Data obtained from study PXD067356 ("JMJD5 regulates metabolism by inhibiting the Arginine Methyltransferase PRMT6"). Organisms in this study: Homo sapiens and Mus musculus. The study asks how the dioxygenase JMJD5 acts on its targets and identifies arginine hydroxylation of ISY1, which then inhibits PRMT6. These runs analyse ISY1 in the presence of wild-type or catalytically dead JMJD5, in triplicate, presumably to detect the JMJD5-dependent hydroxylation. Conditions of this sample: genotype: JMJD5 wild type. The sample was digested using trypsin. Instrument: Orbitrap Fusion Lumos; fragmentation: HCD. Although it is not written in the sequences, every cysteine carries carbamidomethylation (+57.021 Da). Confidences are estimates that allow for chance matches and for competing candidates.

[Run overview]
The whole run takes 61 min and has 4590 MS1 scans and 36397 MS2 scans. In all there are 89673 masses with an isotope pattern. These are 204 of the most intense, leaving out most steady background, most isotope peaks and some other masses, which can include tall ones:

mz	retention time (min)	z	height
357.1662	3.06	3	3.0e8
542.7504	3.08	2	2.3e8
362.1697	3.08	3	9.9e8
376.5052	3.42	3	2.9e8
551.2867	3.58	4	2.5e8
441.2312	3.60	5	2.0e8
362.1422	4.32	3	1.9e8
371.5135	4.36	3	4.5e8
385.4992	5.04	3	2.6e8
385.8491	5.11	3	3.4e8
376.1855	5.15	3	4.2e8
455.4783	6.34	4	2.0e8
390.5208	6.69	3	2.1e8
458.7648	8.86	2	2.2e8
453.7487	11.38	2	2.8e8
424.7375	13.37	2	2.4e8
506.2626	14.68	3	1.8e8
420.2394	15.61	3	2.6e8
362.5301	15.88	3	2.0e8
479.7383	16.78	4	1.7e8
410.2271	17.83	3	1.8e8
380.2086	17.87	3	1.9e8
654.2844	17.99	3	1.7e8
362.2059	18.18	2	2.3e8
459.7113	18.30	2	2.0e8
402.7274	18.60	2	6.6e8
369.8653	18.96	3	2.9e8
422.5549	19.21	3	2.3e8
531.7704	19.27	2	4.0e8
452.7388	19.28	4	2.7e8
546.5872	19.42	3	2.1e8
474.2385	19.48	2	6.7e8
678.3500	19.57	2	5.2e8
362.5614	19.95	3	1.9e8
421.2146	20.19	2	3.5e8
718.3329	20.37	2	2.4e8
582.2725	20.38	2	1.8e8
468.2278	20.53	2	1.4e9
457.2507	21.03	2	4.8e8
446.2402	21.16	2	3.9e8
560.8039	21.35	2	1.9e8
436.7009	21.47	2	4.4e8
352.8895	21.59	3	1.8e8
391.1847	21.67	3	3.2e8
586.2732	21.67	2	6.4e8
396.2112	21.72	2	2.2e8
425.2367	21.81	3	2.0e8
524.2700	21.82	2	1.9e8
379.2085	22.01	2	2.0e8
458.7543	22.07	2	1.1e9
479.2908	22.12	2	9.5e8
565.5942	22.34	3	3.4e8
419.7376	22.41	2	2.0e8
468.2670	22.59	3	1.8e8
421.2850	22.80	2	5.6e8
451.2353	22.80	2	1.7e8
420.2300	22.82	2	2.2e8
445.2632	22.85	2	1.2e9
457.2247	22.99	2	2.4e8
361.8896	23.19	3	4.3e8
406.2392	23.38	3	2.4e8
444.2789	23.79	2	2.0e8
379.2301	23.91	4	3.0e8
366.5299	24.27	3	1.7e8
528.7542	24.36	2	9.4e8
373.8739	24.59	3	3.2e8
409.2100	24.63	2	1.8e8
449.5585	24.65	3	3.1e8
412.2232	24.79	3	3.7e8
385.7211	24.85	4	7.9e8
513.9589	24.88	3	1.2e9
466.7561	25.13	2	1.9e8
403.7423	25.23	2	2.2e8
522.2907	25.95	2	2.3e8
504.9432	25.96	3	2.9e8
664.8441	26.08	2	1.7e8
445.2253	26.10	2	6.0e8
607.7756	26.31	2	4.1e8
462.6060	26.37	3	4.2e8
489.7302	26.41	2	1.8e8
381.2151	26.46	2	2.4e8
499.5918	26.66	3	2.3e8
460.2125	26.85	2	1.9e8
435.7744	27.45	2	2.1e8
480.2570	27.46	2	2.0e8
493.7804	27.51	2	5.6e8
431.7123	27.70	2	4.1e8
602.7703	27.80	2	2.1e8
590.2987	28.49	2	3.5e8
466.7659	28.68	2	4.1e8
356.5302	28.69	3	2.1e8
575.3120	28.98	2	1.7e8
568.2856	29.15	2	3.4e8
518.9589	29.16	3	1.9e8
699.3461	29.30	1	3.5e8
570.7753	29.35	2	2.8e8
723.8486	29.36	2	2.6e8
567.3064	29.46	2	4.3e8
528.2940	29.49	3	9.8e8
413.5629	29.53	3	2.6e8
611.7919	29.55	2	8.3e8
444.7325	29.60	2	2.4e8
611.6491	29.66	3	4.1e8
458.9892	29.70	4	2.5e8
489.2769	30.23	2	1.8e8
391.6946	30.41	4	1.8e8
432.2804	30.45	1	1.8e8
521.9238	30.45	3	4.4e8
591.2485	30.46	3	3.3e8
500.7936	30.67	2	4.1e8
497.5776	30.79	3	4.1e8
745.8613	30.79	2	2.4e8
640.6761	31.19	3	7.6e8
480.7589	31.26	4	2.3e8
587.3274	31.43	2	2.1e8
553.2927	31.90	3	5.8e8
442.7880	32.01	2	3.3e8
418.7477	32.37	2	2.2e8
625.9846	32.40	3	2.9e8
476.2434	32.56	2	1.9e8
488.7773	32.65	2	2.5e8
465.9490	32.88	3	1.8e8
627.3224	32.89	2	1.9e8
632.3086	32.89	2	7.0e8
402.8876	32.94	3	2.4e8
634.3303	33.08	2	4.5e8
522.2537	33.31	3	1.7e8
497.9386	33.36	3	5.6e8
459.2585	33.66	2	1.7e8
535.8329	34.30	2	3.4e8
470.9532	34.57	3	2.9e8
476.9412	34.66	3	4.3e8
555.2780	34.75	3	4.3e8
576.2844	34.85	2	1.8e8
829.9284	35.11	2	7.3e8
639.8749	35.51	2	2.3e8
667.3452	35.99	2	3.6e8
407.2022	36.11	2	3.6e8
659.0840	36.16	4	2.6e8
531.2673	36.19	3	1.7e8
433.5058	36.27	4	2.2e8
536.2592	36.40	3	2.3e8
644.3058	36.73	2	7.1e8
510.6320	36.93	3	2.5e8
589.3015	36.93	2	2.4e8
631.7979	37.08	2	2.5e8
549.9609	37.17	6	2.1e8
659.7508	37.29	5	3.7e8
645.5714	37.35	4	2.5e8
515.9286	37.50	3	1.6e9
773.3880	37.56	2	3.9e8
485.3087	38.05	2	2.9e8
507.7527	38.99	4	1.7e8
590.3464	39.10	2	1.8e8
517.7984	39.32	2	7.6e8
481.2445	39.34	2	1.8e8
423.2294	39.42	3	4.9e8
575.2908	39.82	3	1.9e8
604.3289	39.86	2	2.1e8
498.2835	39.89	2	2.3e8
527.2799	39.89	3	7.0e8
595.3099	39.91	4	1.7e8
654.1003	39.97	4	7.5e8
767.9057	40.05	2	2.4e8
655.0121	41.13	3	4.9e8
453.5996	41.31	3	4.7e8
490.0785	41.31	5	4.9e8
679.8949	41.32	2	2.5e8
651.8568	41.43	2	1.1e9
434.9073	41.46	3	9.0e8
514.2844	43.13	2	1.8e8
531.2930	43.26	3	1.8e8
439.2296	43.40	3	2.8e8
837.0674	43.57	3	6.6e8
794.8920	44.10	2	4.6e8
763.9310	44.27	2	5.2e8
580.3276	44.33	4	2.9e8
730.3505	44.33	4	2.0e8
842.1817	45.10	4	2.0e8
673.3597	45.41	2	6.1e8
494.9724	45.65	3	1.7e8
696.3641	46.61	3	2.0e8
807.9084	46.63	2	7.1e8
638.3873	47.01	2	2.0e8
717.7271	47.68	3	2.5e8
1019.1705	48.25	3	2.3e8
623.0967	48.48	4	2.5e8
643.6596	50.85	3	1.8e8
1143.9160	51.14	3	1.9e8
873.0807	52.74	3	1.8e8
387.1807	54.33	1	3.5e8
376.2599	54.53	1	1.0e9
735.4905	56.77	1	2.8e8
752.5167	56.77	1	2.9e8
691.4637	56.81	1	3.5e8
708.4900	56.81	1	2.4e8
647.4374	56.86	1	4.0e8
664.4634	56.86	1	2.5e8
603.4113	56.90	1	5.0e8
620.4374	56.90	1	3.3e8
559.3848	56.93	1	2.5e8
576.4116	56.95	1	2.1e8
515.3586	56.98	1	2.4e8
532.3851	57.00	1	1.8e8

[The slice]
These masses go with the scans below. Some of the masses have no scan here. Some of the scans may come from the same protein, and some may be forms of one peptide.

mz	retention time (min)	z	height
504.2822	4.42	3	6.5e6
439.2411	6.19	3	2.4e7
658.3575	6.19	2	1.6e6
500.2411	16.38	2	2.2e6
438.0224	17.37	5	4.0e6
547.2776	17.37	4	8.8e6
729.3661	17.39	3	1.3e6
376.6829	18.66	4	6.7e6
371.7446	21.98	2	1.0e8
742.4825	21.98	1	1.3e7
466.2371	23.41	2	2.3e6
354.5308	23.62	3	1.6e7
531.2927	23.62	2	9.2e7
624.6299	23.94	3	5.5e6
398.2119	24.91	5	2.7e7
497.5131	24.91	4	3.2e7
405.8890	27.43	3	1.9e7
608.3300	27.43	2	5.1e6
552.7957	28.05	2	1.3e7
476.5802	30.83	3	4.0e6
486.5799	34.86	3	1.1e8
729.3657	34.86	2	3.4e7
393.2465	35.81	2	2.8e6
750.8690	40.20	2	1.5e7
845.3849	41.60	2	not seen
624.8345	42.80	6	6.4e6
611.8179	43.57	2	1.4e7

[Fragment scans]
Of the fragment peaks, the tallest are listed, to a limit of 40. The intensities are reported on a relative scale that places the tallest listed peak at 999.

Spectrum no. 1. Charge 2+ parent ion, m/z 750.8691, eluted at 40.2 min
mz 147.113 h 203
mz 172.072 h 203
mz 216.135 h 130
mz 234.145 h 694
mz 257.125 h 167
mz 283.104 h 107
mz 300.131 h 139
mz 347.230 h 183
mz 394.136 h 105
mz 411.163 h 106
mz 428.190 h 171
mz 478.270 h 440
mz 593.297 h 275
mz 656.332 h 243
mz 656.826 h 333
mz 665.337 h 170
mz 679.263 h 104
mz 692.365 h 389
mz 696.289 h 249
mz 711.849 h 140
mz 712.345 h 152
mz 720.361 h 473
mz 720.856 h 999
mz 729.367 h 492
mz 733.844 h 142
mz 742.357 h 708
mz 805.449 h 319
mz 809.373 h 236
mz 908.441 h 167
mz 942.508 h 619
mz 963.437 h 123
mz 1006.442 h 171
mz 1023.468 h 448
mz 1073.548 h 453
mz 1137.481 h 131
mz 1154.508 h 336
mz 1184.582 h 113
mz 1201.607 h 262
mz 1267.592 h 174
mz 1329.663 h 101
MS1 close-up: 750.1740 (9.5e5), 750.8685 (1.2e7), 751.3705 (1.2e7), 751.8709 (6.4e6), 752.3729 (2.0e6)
Suggested sequence: [Carbamyl]-QQQMHIVDMLSK (confidence 70%)
Protein: Afadin (AFDN, P55196), if the peptide is right
Fragment annotation:
y1 +K: 147.113
y2 +S: 234.145
y3 +L: 347.230
y4 +M: 478.270
y5 +D: 593.297
y6 +V: 692.365
y7 +I: 805.449
y8 +H: 942.508
y9 +M: 1073.548
y10 +Q: 1201.607
y11 +Q: 1329.663
y11^2: 665.337
b1 +[Carbamyl]-Q: 172.072
b2 +Q: 300.131
b3 +Q: 428.190
b5 +MH: 696.289
b6 +I: 809.373
b7 +V: 908.441
b8 +D: 1023.468
b9 +M: 1154.508
b10 +L: 1267.592
y2-H2O: 216.135
y10-NH3: 1184.582
y11-H2O^2: 656.332
y11-NH3^2: 656.826
b2-NH3: 283.104
b3-NH3: 411.163
b5-NH3: 679.263
b8-NH3: 1006.442
b9-NH3: 1137.481
precursor-NH3^2: 742.357
internal-QQ: 257.125

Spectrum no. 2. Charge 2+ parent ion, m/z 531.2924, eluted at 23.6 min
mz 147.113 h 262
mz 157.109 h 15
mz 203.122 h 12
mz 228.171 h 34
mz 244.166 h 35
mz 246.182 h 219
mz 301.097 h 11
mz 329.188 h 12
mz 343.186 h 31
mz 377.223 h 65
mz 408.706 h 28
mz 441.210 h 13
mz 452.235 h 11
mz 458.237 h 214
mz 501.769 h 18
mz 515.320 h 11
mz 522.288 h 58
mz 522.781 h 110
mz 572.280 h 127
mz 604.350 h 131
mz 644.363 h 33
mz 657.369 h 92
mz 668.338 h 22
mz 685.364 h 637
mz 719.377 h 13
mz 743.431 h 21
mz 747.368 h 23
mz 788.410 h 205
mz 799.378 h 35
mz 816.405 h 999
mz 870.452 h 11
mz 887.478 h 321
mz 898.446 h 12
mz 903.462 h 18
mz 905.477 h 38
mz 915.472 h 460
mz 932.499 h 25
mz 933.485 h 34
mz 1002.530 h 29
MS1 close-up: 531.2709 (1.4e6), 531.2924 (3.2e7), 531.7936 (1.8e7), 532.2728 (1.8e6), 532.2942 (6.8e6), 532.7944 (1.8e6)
Suggested sequence: RSVDGGLMVK (confidence 99%)
Protein: Afadin (AFDN, P55196)
Fragment annotation:
y1 +K: 147.113
y2 +V: 246.182
y3 +M: 377.223
y6 +GGL: 604.350
y7 +D: 719.377
y9 +SV: 905.477
b4: 458.237
b6 +GG: 572.280
b7 +L: 685.364
b7^2: 343.186
b8 +M: 816.405
b8^2: 408.706
b9 +V: 915.472
y2-H2O: 228.171
b4-NH3: 441.210
b7-NH3: 668.338
b8-NH3: 799.378
b9-NH3: 898.446
a7: 657.369
a8: 788.410
a9: 887.478
precursor-H2O^2: 522.288
precursor-NH3^2: 522.781

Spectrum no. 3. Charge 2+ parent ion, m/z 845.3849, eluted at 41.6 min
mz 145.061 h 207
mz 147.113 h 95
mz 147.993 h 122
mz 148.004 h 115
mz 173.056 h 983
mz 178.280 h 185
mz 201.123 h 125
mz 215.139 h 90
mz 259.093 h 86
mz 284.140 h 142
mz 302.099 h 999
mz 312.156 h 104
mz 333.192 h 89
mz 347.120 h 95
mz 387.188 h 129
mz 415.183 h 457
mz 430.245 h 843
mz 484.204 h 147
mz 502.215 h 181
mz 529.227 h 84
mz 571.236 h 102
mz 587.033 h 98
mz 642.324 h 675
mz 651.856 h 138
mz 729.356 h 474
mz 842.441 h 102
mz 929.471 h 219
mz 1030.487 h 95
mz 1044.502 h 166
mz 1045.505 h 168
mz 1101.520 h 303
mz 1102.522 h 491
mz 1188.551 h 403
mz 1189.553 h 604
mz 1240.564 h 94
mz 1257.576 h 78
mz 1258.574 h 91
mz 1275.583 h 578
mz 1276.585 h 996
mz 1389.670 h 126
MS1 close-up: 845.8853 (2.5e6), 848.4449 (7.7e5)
Suggested sequence: [Carbamyl]-EELSSGDSLSPDPWK (confidence 90%)
Protein: Afadin (AFDN, P55196)
Fragment annotation:
y1 +K: 147.113
y2 +W: 333.192
y3 +P: 430.245
y5 +PD: 642.324
y6 +S: 729.356
y7 +L: 842.441
y8 +S: 929.471
y9 +D: 1044.502
y10 +G: 1101.520
y11 +S: 1188.551
y12 +S: 1275.583
b1 +[Carbamyl]-E: 173.056
b2 +E: 302.099
b3 +L: 415.183
b4 +S: 502.215
y12-H2O: 1257.576
b4-H2O: 484.204
b5-H2O: 571.236
a1: 145.061
a3: 387.188
internal-LS: 201.123
internal-PW: 284.140
internal-SSGD: 347.120
y9 13C: 1045.505
y12-H2O 13C: 1258.574

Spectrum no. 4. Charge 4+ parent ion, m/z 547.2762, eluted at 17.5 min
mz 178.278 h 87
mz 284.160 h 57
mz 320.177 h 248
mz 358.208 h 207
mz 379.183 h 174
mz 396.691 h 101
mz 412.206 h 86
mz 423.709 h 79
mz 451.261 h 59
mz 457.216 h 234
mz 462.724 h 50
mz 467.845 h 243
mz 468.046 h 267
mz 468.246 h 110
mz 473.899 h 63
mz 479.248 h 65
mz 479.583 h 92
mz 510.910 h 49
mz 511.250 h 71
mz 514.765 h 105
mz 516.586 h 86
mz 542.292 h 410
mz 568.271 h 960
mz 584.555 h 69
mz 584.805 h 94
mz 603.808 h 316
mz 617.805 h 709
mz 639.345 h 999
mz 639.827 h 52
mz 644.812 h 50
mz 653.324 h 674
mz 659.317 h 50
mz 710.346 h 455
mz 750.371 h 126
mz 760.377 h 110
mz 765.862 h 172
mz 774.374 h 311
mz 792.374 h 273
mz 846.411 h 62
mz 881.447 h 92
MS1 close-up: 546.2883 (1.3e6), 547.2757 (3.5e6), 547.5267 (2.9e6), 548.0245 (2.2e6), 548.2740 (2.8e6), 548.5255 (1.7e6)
Suggested sequence: NRADHRSSPNVANQPPSPGGK (confidence 99%)
Protein: Afadin (AFDN, P55196)
Fragment annotation:
y4: 358.208
y6 +PS: 542.292
y7 +P: 639.345
y7^2: 320.177
y9 +NQ: 881.447
b4: 457.216
b6 +HR: 750.371
b8^2 +SS: 462.724
b9^2 +P: 511.250
b10^2 +N: 568.271
b10^3: 379.183
b11^2 +V: 617.805
b11^3: 412.206
b12^2 +A: 653.324
b13^2 +N: 710.346
b13^3: 473.899
b14^2 +Q: 774.374
b14^3: 516.586
b12-NH3^2: 644.812
b14-NH3^2: 765.862

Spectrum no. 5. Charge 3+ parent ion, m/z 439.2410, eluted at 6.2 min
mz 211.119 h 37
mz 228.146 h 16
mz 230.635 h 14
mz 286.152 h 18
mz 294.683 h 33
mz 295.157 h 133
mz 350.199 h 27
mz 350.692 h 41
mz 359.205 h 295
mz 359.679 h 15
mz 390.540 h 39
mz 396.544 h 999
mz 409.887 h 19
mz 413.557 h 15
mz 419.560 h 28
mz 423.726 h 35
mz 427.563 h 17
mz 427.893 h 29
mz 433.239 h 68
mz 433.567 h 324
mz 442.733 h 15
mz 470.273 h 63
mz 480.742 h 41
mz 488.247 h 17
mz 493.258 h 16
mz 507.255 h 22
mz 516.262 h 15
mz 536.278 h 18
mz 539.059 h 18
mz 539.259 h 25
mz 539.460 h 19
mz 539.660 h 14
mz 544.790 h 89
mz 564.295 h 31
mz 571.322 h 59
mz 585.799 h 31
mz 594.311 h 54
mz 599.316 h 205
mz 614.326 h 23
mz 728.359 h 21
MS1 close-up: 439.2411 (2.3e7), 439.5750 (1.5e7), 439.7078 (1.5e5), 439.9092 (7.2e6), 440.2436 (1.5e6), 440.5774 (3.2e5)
Suggested sequence: ARLEEERERK (confidence 99%)
Protein: Afadin (AFDN, P55196)
Fragment annotation:
y4^2: 294.683
y5^2 +E: 359.205
y6^2 +E: 423.726
y7^2 +E: 488.247
y8^2 +L: 544.790
b2 +AR: 228.146
b4 +LE: 470.273
b5 +E: 599.316
b6 +E: 728.359
b7^2 +R: 442.733
b8^2 +E: 507.255
y5-H2O^2: 350.199
y5-NH3^2: 350.692
y8-NH3^2: 536.278
y9-NH3^2: 614.326
b2-NH3: 211.119
a5: 571.322
precursor-H2O^3: 433.239
precursor-NH3^3: 433.567
internal-ER: 286.152

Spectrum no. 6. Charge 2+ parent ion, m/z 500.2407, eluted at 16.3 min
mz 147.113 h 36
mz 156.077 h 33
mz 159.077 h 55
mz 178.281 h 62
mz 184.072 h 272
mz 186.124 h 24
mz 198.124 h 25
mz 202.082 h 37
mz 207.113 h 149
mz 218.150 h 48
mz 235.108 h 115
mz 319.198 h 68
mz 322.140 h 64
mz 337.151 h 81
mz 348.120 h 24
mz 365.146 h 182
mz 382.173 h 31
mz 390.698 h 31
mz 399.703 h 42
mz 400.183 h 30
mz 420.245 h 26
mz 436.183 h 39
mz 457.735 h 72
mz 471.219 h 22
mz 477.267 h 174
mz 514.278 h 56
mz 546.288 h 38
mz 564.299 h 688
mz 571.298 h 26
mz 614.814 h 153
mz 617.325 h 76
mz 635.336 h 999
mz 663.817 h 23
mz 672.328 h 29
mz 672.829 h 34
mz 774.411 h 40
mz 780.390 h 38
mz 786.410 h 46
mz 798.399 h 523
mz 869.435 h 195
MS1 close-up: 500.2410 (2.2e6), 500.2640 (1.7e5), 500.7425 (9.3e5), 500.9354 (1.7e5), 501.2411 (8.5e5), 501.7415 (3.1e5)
Suggested sequence: [Carbamyl]-SAYASGTTAK (confidence 85%)
Protein: Afadin (AFDN, P55196)
Fragment annotation:
y1 +K: 147.113
y2 +A: 218.150
y3 +T: 319.198
y4 +T: 420.245
y5 +G: 477.267
y6 +S: 564.299
y7 +A: 635.336
y8 +Y: 798.399
y8^2: 399.703
y9 +A: 869.435
b2 +[Carbamyl]-SA: 202.082
b3 +Y: 365.146
b4 +A: 436.183
y6-H2O: 546.288
y7-H2O: 617.325
y8-H2O: 780.390
y8-H2O^2: 390.698
b2-H2O: 184.072
a3: 337.151
internal-AS: 159.077
internal-AY-CO: 207.113
internal-AY: 235.108
internal-YAS: 322.140

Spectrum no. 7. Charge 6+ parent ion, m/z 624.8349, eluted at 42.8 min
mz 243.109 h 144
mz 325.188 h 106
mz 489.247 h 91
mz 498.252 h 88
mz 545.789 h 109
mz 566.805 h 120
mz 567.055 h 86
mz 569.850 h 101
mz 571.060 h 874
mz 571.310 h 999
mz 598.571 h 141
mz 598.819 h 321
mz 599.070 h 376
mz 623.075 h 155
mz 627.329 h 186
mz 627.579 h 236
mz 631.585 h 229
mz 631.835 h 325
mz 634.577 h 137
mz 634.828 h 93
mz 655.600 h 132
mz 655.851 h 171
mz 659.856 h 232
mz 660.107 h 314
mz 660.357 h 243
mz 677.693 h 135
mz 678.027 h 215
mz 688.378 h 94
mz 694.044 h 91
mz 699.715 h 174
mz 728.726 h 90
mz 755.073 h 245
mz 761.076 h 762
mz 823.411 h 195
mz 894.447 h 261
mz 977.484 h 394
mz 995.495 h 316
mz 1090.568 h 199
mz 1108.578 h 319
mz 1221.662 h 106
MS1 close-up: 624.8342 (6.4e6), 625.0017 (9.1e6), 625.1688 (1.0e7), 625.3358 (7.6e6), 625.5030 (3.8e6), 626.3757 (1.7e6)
Suggested sequence: [Gln->pyro-Glu]-QGAIYHGLATLLNQPSPMMQRISDRRGSGKPRPK (confidence 90%)
Protein: Afadin (AFDN, P55196)
Fragment annotation:
y10^2: 569.850
y18^3: 699.715
y19^3 +S: 728.726
y20^3 +P: 761.076
b8: 823.411
b9 +A: 894.447
b10 +T: 995.495
b10^2: 498.252
b11 +L: 1108.578
b12 +L: 1221.662
b10-H2O: 977.484
b10-H2O^2: 489.247
b11-H2O: 1090.568
b11-H2O^2: 545.789

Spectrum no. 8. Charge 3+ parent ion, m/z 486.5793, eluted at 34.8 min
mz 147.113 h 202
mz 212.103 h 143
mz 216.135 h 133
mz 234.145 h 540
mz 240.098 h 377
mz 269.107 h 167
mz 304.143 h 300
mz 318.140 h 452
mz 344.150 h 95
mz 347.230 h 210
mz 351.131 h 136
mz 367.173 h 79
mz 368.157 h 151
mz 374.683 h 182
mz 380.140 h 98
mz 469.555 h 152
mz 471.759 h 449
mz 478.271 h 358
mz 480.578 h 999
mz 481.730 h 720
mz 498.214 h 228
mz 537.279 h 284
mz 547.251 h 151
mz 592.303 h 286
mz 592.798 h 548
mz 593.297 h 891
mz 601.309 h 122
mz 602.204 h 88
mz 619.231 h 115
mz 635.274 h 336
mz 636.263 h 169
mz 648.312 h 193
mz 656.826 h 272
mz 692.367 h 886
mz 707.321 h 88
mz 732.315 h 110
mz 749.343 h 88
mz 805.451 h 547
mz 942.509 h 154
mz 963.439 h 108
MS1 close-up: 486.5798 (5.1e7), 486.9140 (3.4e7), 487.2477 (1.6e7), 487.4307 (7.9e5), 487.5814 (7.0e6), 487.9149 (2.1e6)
Suggested sequence: QQQMHIVDMLSK (confidence 99%)
Protein: Afadin (AFDN, P55196)
Fragment annotation:
y1 +K: 147.113
y2 +S: 234.145
y3 +L: 347.230
y4 +M: 478.271
y5 +D: 593.297
y6 +V: 692.367
y7 +I: 805.451
y8 +H: 942.509
y8^2: 471.759
y9^2 +M: 537.279
y10^2 +Q: 601.309
y2-H2O: 216.135
y10-H2O^2: 592.303
y10-NH3^2: 592.798
y11-NH3^2: 656.826
b2-NH3: 240.098
b3-H2O: 367.173
b3-NH3: 368.157
b4-H2O: 498.214
b5-H2O: 635.274
b5-NH3: 636.263
b5-H2O^2: 318.140
b6-NH3: 749.343
b6-H2O^2: 374.683
b8-NH3: 963.439
b8-H2O^2: 481.730
b9-H2O^2: 547.251
precursor-H2O^3: 480.578
internal-MH: 269.107

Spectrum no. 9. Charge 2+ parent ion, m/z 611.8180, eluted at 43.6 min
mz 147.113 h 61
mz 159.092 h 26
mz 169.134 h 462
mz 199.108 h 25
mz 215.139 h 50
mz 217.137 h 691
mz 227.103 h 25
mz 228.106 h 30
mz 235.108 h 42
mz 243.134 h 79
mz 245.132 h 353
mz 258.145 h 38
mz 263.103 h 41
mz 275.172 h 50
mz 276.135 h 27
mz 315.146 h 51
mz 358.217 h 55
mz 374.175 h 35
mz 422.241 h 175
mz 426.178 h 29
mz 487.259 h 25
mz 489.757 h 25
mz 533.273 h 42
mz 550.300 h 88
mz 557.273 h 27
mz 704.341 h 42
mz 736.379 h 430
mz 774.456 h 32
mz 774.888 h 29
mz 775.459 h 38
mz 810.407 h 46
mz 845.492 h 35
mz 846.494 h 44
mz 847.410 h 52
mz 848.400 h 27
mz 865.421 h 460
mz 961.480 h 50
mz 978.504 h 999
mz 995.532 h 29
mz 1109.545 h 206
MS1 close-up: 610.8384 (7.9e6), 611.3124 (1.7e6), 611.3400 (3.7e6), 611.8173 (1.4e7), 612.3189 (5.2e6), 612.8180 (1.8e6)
Suggested sequence: LMLEWQFQK (confidence 99%)
Protein: Afadin (AFDN, P55196)
Fragment annotation:
y1 +K: 147.113
y2 +Q: 275.172
y3 +F: 422.241
y4 +Q: 550.300
y5 +W: 736.379
y6 +E: 865.421
y7 +L: 978.504
y7^2: 489.757
y8 +M: 1109.545
b2 +LM: 245.132
b3 +L: 358.217
b4 +E: 487.259
y2-NH3: 258.145
y4-NH3: 533.273
y6-H2O: 847.410
y6-NH3: 848.400
y7-NH3: 961.480
a2: 217.137
internal-LE-CO: 215.139
internal-LE: 243.134
internal-QF: 276.135
internal-WQ: 315.146
internal-MLE: 374.175
internal-LEWQ: 557.273
immonium W: 159.092

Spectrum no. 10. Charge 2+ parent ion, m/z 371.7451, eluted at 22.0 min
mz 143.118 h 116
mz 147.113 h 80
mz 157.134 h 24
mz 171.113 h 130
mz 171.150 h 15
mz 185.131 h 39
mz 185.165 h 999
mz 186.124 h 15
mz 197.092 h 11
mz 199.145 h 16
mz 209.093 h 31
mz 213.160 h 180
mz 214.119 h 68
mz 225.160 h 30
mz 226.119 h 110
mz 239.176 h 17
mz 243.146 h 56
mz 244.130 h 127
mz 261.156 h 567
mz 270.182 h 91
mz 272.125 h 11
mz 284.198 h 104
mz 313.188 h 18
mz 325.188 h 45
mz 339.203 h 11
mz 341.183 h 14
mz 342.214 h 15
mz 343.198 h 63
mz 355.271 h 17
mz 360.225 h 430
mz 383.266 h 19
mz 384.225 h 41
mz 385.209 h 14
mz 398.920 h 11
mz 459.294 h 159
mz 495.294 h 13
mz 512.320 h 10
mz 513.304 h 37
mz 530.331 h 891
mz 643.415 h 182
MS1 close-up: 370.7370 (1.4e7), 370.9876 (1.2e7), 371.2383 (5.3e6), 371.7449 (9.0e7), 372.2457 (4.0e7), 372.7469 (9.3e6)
Suggested sequence: VIAVVNK (confidence 99%)
Protein: Afadin (AFDN, P55196)
Fragment annotation:
y1 +K: 147.113
y2 +N: 261.156
y3 +V: 360.225
y4 +V: 459.294
y5 +A: 530.331
y6 +I: 643.415
b2 +VI: 213.160
b3 +A: 284.198
b4 +V: 383.266
y2-H2O: 243.146
y2-NH3: 244.130
y3-H2O: 342.214
y3-NH3: 343.198
y5-NH3: 513.304
a2: 185.165
a4: 355.271
internal-AV-CO: 143.118
internal-AV: 171.113
internal-VV-CO: 171.150
internal-VN-CO: 186.124
internal-VV: 199.145
internal-VN: 214.119
internal-AVV: 270.182
internal-VVN: 313.188
internal-AVVN: 384.225

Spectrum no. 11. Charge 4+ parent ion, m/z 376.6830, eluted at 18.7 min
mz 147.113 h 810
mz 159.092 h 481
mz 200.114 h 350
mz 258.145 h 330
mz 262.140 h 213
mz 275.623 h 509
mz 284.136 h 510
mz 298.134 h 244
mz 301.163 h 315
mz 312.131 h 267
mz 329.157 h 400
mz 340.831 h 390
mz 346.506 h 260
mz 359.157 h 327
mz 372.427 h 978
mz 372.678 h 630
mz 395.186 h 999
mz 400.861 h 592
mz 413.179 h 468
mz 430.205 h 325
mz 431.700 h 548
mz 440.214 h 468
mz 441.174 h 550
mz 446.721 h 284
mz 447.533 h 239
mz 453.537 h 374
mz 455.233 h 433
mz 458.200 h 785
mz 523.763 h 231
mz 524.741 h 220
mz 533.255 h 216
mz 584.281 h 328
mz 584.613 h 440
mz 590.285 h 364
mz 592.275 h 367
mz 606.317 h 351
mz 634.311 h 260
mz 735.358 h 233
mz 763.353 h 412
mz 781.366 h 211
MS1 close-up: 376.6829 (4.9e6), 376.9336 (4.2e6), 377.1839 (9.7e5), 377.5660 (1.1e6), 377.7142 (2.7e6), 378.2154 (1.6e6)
Suggested sequence: [Carbamyl]-REEHQRWYEK (confidence 80%)
Protein: Afadin (AFDN, P55196), if the peptide is right
Fragment annotation:
y1 +K: 147.113
y6^2: 455.233
y7^2 +H: 523.763
b1 +[Carbamyl]-R: 200.114
b2 +E: 329.157
b3 +E: 458.200
b4^2 +H: 298.134
b6^2 +QR: 440.214
b7^2 +W: 533.255
y2-H2O: 258.145
y6-NH3^2: 446.721
b2-NH3: 312.131
b3-NH3: 441.174
b6-NH3^2: 431.700
b7-NH3^2: 524.741
a2: 301.163
a3: 430.205
precursor-NH3^4: 372.427
internal-QRWY: 634.311
immonium W: 159.092
precursor-NH3^4 13C: 372.678

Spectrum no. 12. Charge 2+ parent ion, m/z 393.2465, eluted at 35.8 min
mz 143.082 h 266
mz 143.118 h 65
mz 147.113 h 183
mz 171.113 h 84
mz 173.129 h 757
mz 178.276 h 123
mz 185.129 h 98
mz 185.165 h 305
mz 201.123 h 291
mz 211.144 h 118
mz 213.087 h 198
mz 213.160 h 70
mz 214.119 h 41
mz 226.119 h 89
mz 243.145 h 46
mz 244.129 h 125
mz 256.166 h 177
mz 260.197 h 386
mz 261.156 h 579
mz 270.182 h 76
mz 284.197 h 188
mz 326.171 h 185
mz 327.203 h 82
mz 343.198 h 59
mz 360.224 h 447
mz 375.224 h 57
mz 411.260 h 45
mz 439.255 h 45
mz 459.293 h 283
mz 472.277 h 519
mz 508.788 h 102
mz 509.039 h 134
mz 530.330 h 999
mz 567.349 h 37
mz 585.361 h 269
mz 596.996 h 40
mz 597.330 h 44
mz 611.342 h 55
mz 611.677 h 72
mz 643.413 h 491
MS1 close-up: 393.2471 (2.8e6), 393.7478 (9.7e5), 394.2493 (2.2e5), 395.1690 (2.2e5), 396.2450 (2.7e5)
Relative to scan 10, this peptide measures about 43.00 Da heavier. Shared peaks include that scan's y1, y2, y3, y4, y5 and y6. Shifted by that mass: that scan's b2 to 256.166, b3 to 327.203.
Suggested sequence: [Carbamyl]-VIAVVNK (confidence 90%)
Protein: Afadin (AFDN, P55196)
Fragment annotation:
y1 +K: 147.113
y2 +N: 261.156
y3 +V: 360.224
y4 +V: 459.293
y5 +A: 530.330
y6 +I: 643.413
b1 +[Carbamyl]-V: 143.082
b2 +I: 256.166
b3 +A: 327.203
y2-H2O: 243.145
y2-NH3: 244.129
y3-NH3: 343.198
internal-AV-CO: 143.118
internal-AV: 171.113
internal-IA: 185.129
internal-VN: 214.119
internal-AVV: 270.182
internal-IAV: 284.197

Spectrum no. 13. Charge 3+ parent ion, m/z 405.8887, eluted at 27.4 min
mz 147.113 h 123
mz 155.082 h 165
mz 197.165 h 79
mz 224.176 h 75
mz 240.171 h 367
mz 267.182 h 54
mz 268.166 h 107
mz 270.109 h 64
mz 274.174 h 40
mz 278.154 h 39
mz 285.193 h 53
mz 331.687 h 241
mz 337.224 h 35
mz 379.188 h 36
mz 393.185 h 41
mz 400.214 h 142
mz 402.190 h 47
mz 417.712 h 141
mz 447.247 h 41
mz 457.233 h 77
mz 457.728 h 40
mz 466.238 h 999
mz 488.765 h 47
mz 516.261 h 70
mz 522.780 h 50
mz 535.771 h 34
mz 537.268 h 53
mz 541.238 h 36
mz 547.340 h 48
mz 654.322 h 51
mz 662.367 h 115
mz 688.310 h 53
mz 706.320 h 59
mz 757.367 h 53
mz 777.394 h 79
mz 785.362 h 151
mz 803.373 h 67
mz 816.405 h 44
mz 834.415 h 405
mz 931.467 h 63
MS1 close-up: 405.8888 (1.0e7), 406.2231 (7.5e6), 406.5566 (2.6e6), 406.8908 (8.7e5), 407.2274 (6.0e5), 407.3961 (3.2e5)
Suggested sequence: [Carbamyl]-KLPGDDRLMK (confidence 90%)
Protein: Afadin (AFDN, P55196)
Fragment annotation:
y1 +K: 147.113
y2 +M: 278.154
y4 +RL: 547.340
y4^2: 274.174
y5 +D: 662.367
y5^2: 331.687
y6 +D: 777.394
y7 +G: 834.415
y7^2: 417.712
y8 +P: 931.467
y8^2: 466.238
y9^2 +L: 522.780
b2 +[Carbamyl]-KL: 285.193
y7-H2O: 816.405
y8-H2O^2: 457.233
y8-NH3^2: 457.728
b2-H2O: 267.182
b2-NH3: 268.166
b5-NH3: 537.268
precursor-NH3^3: 400.214
internal-PG: 155.082
internal-PGD: 270.109
internal-DRLM: 516.261
internal-PGDDR: 541.238
internal-PGDDRL: 654.322

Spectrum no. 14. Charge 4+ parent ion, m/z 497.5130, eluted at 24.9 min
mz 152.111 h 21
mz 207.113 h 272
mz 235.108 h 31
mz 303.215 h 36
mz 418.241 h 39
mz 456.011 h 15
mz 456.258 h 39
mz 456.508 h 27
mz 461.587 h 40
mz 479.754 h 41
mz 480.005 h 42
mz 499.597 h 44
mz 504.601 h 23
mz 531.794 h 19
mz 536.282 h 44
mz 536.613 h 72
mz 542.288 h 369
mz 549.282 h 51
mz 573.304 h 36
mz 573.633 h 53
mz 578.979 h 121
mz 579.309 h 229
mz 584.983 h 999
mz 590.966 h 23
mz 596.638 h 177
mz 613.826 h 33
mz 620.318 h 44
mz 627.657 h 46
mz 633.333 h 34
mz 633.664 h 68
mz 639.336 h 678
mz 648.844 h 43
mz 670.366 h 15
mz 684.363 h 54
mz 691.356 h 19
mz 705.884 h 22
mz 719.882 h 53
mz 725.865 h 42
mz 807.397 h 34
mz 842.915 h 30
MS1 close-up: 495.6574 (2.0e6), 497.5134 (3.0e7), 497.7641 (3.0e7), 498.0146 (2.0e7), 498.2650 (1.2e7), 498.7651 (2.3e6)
Suggested sequence: AYQLERHRIEAAMDRK (confidence 99%)
Protein: Afadin (AFDN, P55196)
Fragment annotation:
y2 +RK: 303.215
y2^2: 152.111
y3 +D: 418.241
y4 +M: 549.282
y5 +A: 620.318
y6 +A: 691.356
y10^2: 613.826
y11^3 +R: 461.587
y12^3 +E: 504.601
y14^3 +QL: 584.983
y15^3 +Y: 639.336
y15^4: 479.754
b2 +AY: 235.108
b10^2: 648.844
b11^2 +A: 684.363
b12^2 +A: 719.882
b14^2 +MD: 842.915
a2: 207.113
internal-ERHR: 579.309
y15^4 13C: 480.005

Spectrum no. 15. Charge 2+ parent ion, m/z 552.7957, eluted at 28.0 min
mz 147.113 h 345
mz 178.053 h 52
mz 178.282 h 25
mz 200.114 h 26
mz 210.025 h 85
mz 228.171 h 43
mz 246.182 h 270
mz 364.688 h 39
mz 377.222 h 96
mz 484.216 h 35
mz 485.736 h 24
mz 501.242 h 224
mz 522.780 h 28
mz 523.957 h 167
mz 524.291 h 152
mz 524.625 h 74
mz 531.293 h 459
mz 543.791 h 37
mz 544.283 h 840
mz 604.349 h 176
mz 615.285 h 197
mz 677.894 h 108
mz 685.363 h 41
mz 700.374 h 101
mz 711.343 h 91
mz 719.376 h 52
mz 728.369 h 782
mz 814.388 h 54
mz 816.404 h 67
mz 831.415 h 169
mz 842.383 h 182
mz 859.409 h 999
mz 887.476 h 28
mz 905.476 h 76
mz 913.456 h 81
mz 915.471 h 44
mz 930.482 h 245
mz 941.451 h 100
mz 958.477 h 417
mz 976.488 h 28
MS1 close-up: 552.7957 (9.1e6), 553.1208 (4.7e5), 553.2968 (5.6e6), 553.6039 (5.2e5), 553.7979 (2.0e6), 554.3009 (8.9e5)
Compared with scan 2, this peptide measures about 43.01 Da heavier. Shared peaks include scan 2's y1, y2, y3, y6, y7 and y9. Shifted by that mass, divided by the ion's charge: scan 2's b4 to 501.242, b6 to 615.285, b7 to 728.369, b7^2 to 364.688, b8 to 859.409.
Suggested sequence: [Carbamyl]-RSVDGGLMVK (confidence 90%)
Protein: Afadin (AFDN, P55196)
Fragment annotation:
y1 +K: 147.113
y2 +V: 246.182
y3 +M: 377.222
y6 +GGL: 604.349
y7 +D: 719.376
y9 +SV: 905.476
b1 +[Carbamyl]-R: 200.114
b4 +SVD: 501.242
b6 +GG: 615.285
b7 +L: 728.369
b7^2: 364.688
b8 +M: 859.409
b9 +V: 958.477
y2-H2O: 228.171
b4-NH3: 484.216
b7-NH3: 711.343
b8-NH3: 842.383
b9-NH3: 941.451
a7: 700.374
a8: 831.415
a9: 930.482
precursor-H2O^2: 543.791
precursor-NH3^2: 544.283

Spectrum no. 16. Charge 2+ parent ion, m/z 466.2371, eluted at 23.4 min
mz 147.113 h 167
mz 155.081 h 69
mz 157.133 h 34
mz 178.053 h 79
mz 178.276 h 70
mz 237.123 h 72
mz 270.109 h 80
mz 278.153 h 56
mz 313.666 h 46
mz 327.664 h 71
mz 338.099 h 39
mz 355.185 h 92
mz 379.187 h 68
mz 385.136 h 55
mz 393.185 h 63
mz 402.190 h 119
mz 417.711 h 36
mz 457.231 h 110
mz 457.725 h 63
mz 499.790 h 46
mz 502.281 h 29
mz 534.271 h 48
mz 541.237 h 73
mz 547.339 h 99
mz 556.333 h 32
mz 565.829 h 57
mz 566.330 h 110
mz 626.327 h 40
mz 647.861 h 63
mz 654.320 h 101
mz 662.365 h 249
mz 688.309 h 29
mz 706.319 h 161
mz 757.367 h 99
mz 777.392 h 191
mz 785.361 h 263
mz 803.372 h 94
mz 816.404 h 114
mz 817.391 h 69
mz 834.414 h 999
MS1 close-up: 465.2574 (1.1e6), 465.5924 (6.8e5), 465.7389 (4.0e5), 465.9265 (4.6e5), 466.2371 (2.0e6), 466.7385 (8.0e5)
Against scan 13, this peptide measures about 284.18 Da lighter. The peaks in common include scan 13's y1, y2, y4, y5, y6, y7 and y7^2.
Suggested sequence: PGDDRLMK (confidence 99%)
Protein: Afadin (AFDN, P55196)
Fragment annotation:
y1 +K: 147.113
y2 +M: 278.153
y4 +RL: 547.339
y5 +D: 662.365
y6 +D: 777.392
y7 +G: 834.414
y7^2: 417.711
b2 +PG: 155.081
b3 +D: 270.109
b4 +D: 385.136
b5 +R: 541.237
b6 +L: 654.320
b6^2: 327.664
b7 +M: 785.361
b7^2: 393.185
y7-H2O: 816.404
y7-NH3: 817.391
a6: 626.327
a7: 757.367
precursor-H2O^2: 457.231
precursor-NH3^2: 457.725

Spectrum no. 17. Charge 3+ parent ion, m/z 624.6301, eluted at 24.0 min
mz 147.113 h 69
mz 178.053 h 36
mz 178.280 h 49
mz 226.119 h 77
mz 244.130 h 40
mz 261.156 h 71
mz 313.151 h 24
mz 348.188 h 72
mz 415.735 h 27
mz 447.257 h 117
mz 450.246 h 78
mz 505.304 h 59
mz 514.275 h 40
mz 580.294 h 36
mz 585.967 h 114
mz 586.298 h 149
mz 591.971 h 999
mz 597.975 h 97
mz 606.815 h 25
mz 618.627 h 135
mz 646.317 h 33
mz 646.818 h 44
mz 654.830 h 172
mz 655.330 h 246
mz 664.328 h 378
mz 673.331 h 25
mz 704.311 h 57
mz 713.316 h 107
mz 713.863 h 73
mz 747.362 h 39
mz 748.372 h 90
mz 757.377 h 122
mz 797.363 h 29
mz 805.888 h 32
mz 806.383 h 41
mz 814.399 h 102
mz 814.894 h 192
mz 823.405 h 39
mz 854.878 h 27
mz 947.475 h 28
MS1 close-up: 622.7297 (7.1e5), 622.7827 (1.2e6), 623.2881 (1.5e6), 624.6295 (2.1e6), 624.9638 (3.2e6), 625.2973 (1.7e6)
Suggested sequence: ERQRLFS[Phospho]QGQDVSNK (confidence 98%)
Protein: Afadin (AFDN, P55196)
Fragment annotation:
y1 +K: 147.113
y2 +N: 261.156
y3 +S: 348.188
y4 +V: 447.257
y7 +GQD: 747.362
b6^2: 415.735
b11^2: 713.316
y2-NH3: 244.130
b7-H3PO4^2: 450.246
b8-H3PO4^2: 514.275
b10-H3PO4^2: 606.815
b11-H3PO4^2: 664.328
b11-H2O^2: 704.311
b12-H3PO4^2: 713.863
b13-H3PO4^2: 757.377
b13-H2O^2: 797.363
b14-H3PO4^2: 814.399
b14-NH3^2: 854.878
precursor-H3PO4^3: 591.971
precursor-H2O^3: 618.627
b14-H3PO4^2 13C: 814.894

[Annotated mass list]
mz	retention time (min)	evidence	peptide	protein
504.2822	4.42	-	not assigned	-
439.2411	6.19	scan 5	ARLEEERERK	AFDN
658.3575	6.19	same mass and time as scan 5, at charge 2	ARLEEERERK	AFDN
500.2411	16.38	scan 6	[Carbamyl]-SAYASGTTAK	AFDN
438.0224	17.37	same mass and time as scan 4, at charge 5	NRADHRSSPNVANQPPSPGGK	AFDN
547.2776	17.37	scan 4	NRADHRSSPNVANQPPSPGGK	AFDN
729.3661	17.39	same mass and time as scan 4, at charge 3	NRADHRSSPNVANQPPSPGGK	AFDN
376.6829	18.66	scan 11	[Carbamyl]-REEHQRWYEK (uncertain)	AFDN, if the peptide is right
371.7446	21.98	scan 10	VIAVVNK	AFDN
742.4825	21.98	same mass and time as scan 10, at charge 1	VIAVVNK	AFDN
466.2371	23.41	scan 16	PGDDRLMK	AFDN
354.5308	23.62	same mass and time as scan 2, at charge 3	RSVDGGLMVK	AFDN
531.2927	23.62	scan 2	RSVDGGLMVK	AFDN
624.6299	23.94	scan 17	ERQRLFS[Phospho]QGQDVSNK	AFDN
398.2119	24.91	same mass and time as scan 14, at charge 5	AYQLERHRIEAAMDRK	AFDN
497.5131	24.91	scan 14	AYQLERHRIEAAMDRK	AFDN
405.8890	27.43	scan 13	[Carbamyl]-KLPGDDRLMK	AFDN
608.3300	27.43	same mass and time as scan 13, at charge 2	[Carbamyl]-KLPGDDRLMK	AFDN
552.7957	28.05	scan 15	[Carbamyl]-RSVDGGLMVK	AFDN
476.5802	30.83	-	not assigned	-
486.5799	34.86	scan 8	QQQMHIVDMLSK	AFDN
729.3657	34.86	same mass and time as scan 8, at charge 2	QQQMHIVDMLSK	AFDN
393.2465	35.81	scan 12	[Carbamyl]-VIAVVNK	AFDN
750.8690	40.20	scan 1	[Carbamyl]-QQQMHIVDMLSK (uncertain)	AFDN, if the peptide is right
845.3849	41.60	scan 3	[Carbamyl]-EELSSGDSLSPDPWK	AFDN
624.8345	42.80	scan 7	[Gln->pyro-Glu]-QGAIYHGLATLLNQPSPMMQRISDRRGSGKPRPK	AFDN
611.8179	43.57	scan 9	LMLEWQFQK	AFDN

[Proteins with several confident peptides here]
- Scans 2, 3, 4, 5, 6, 7, 8, 9, 10, 12, 13, 14, 15, 16 and 17: 13 peptides of Afadin (AFDN, P55196). These scans cover residues 511-520, 663-669, 1092-1125, 1156-1196, 1284-1299, 1424-1433, 1503-1517, 1527-1538, 1560-1568 and 1793-1807 of its 1824 residues. Scans 1 and 11 may belong here too.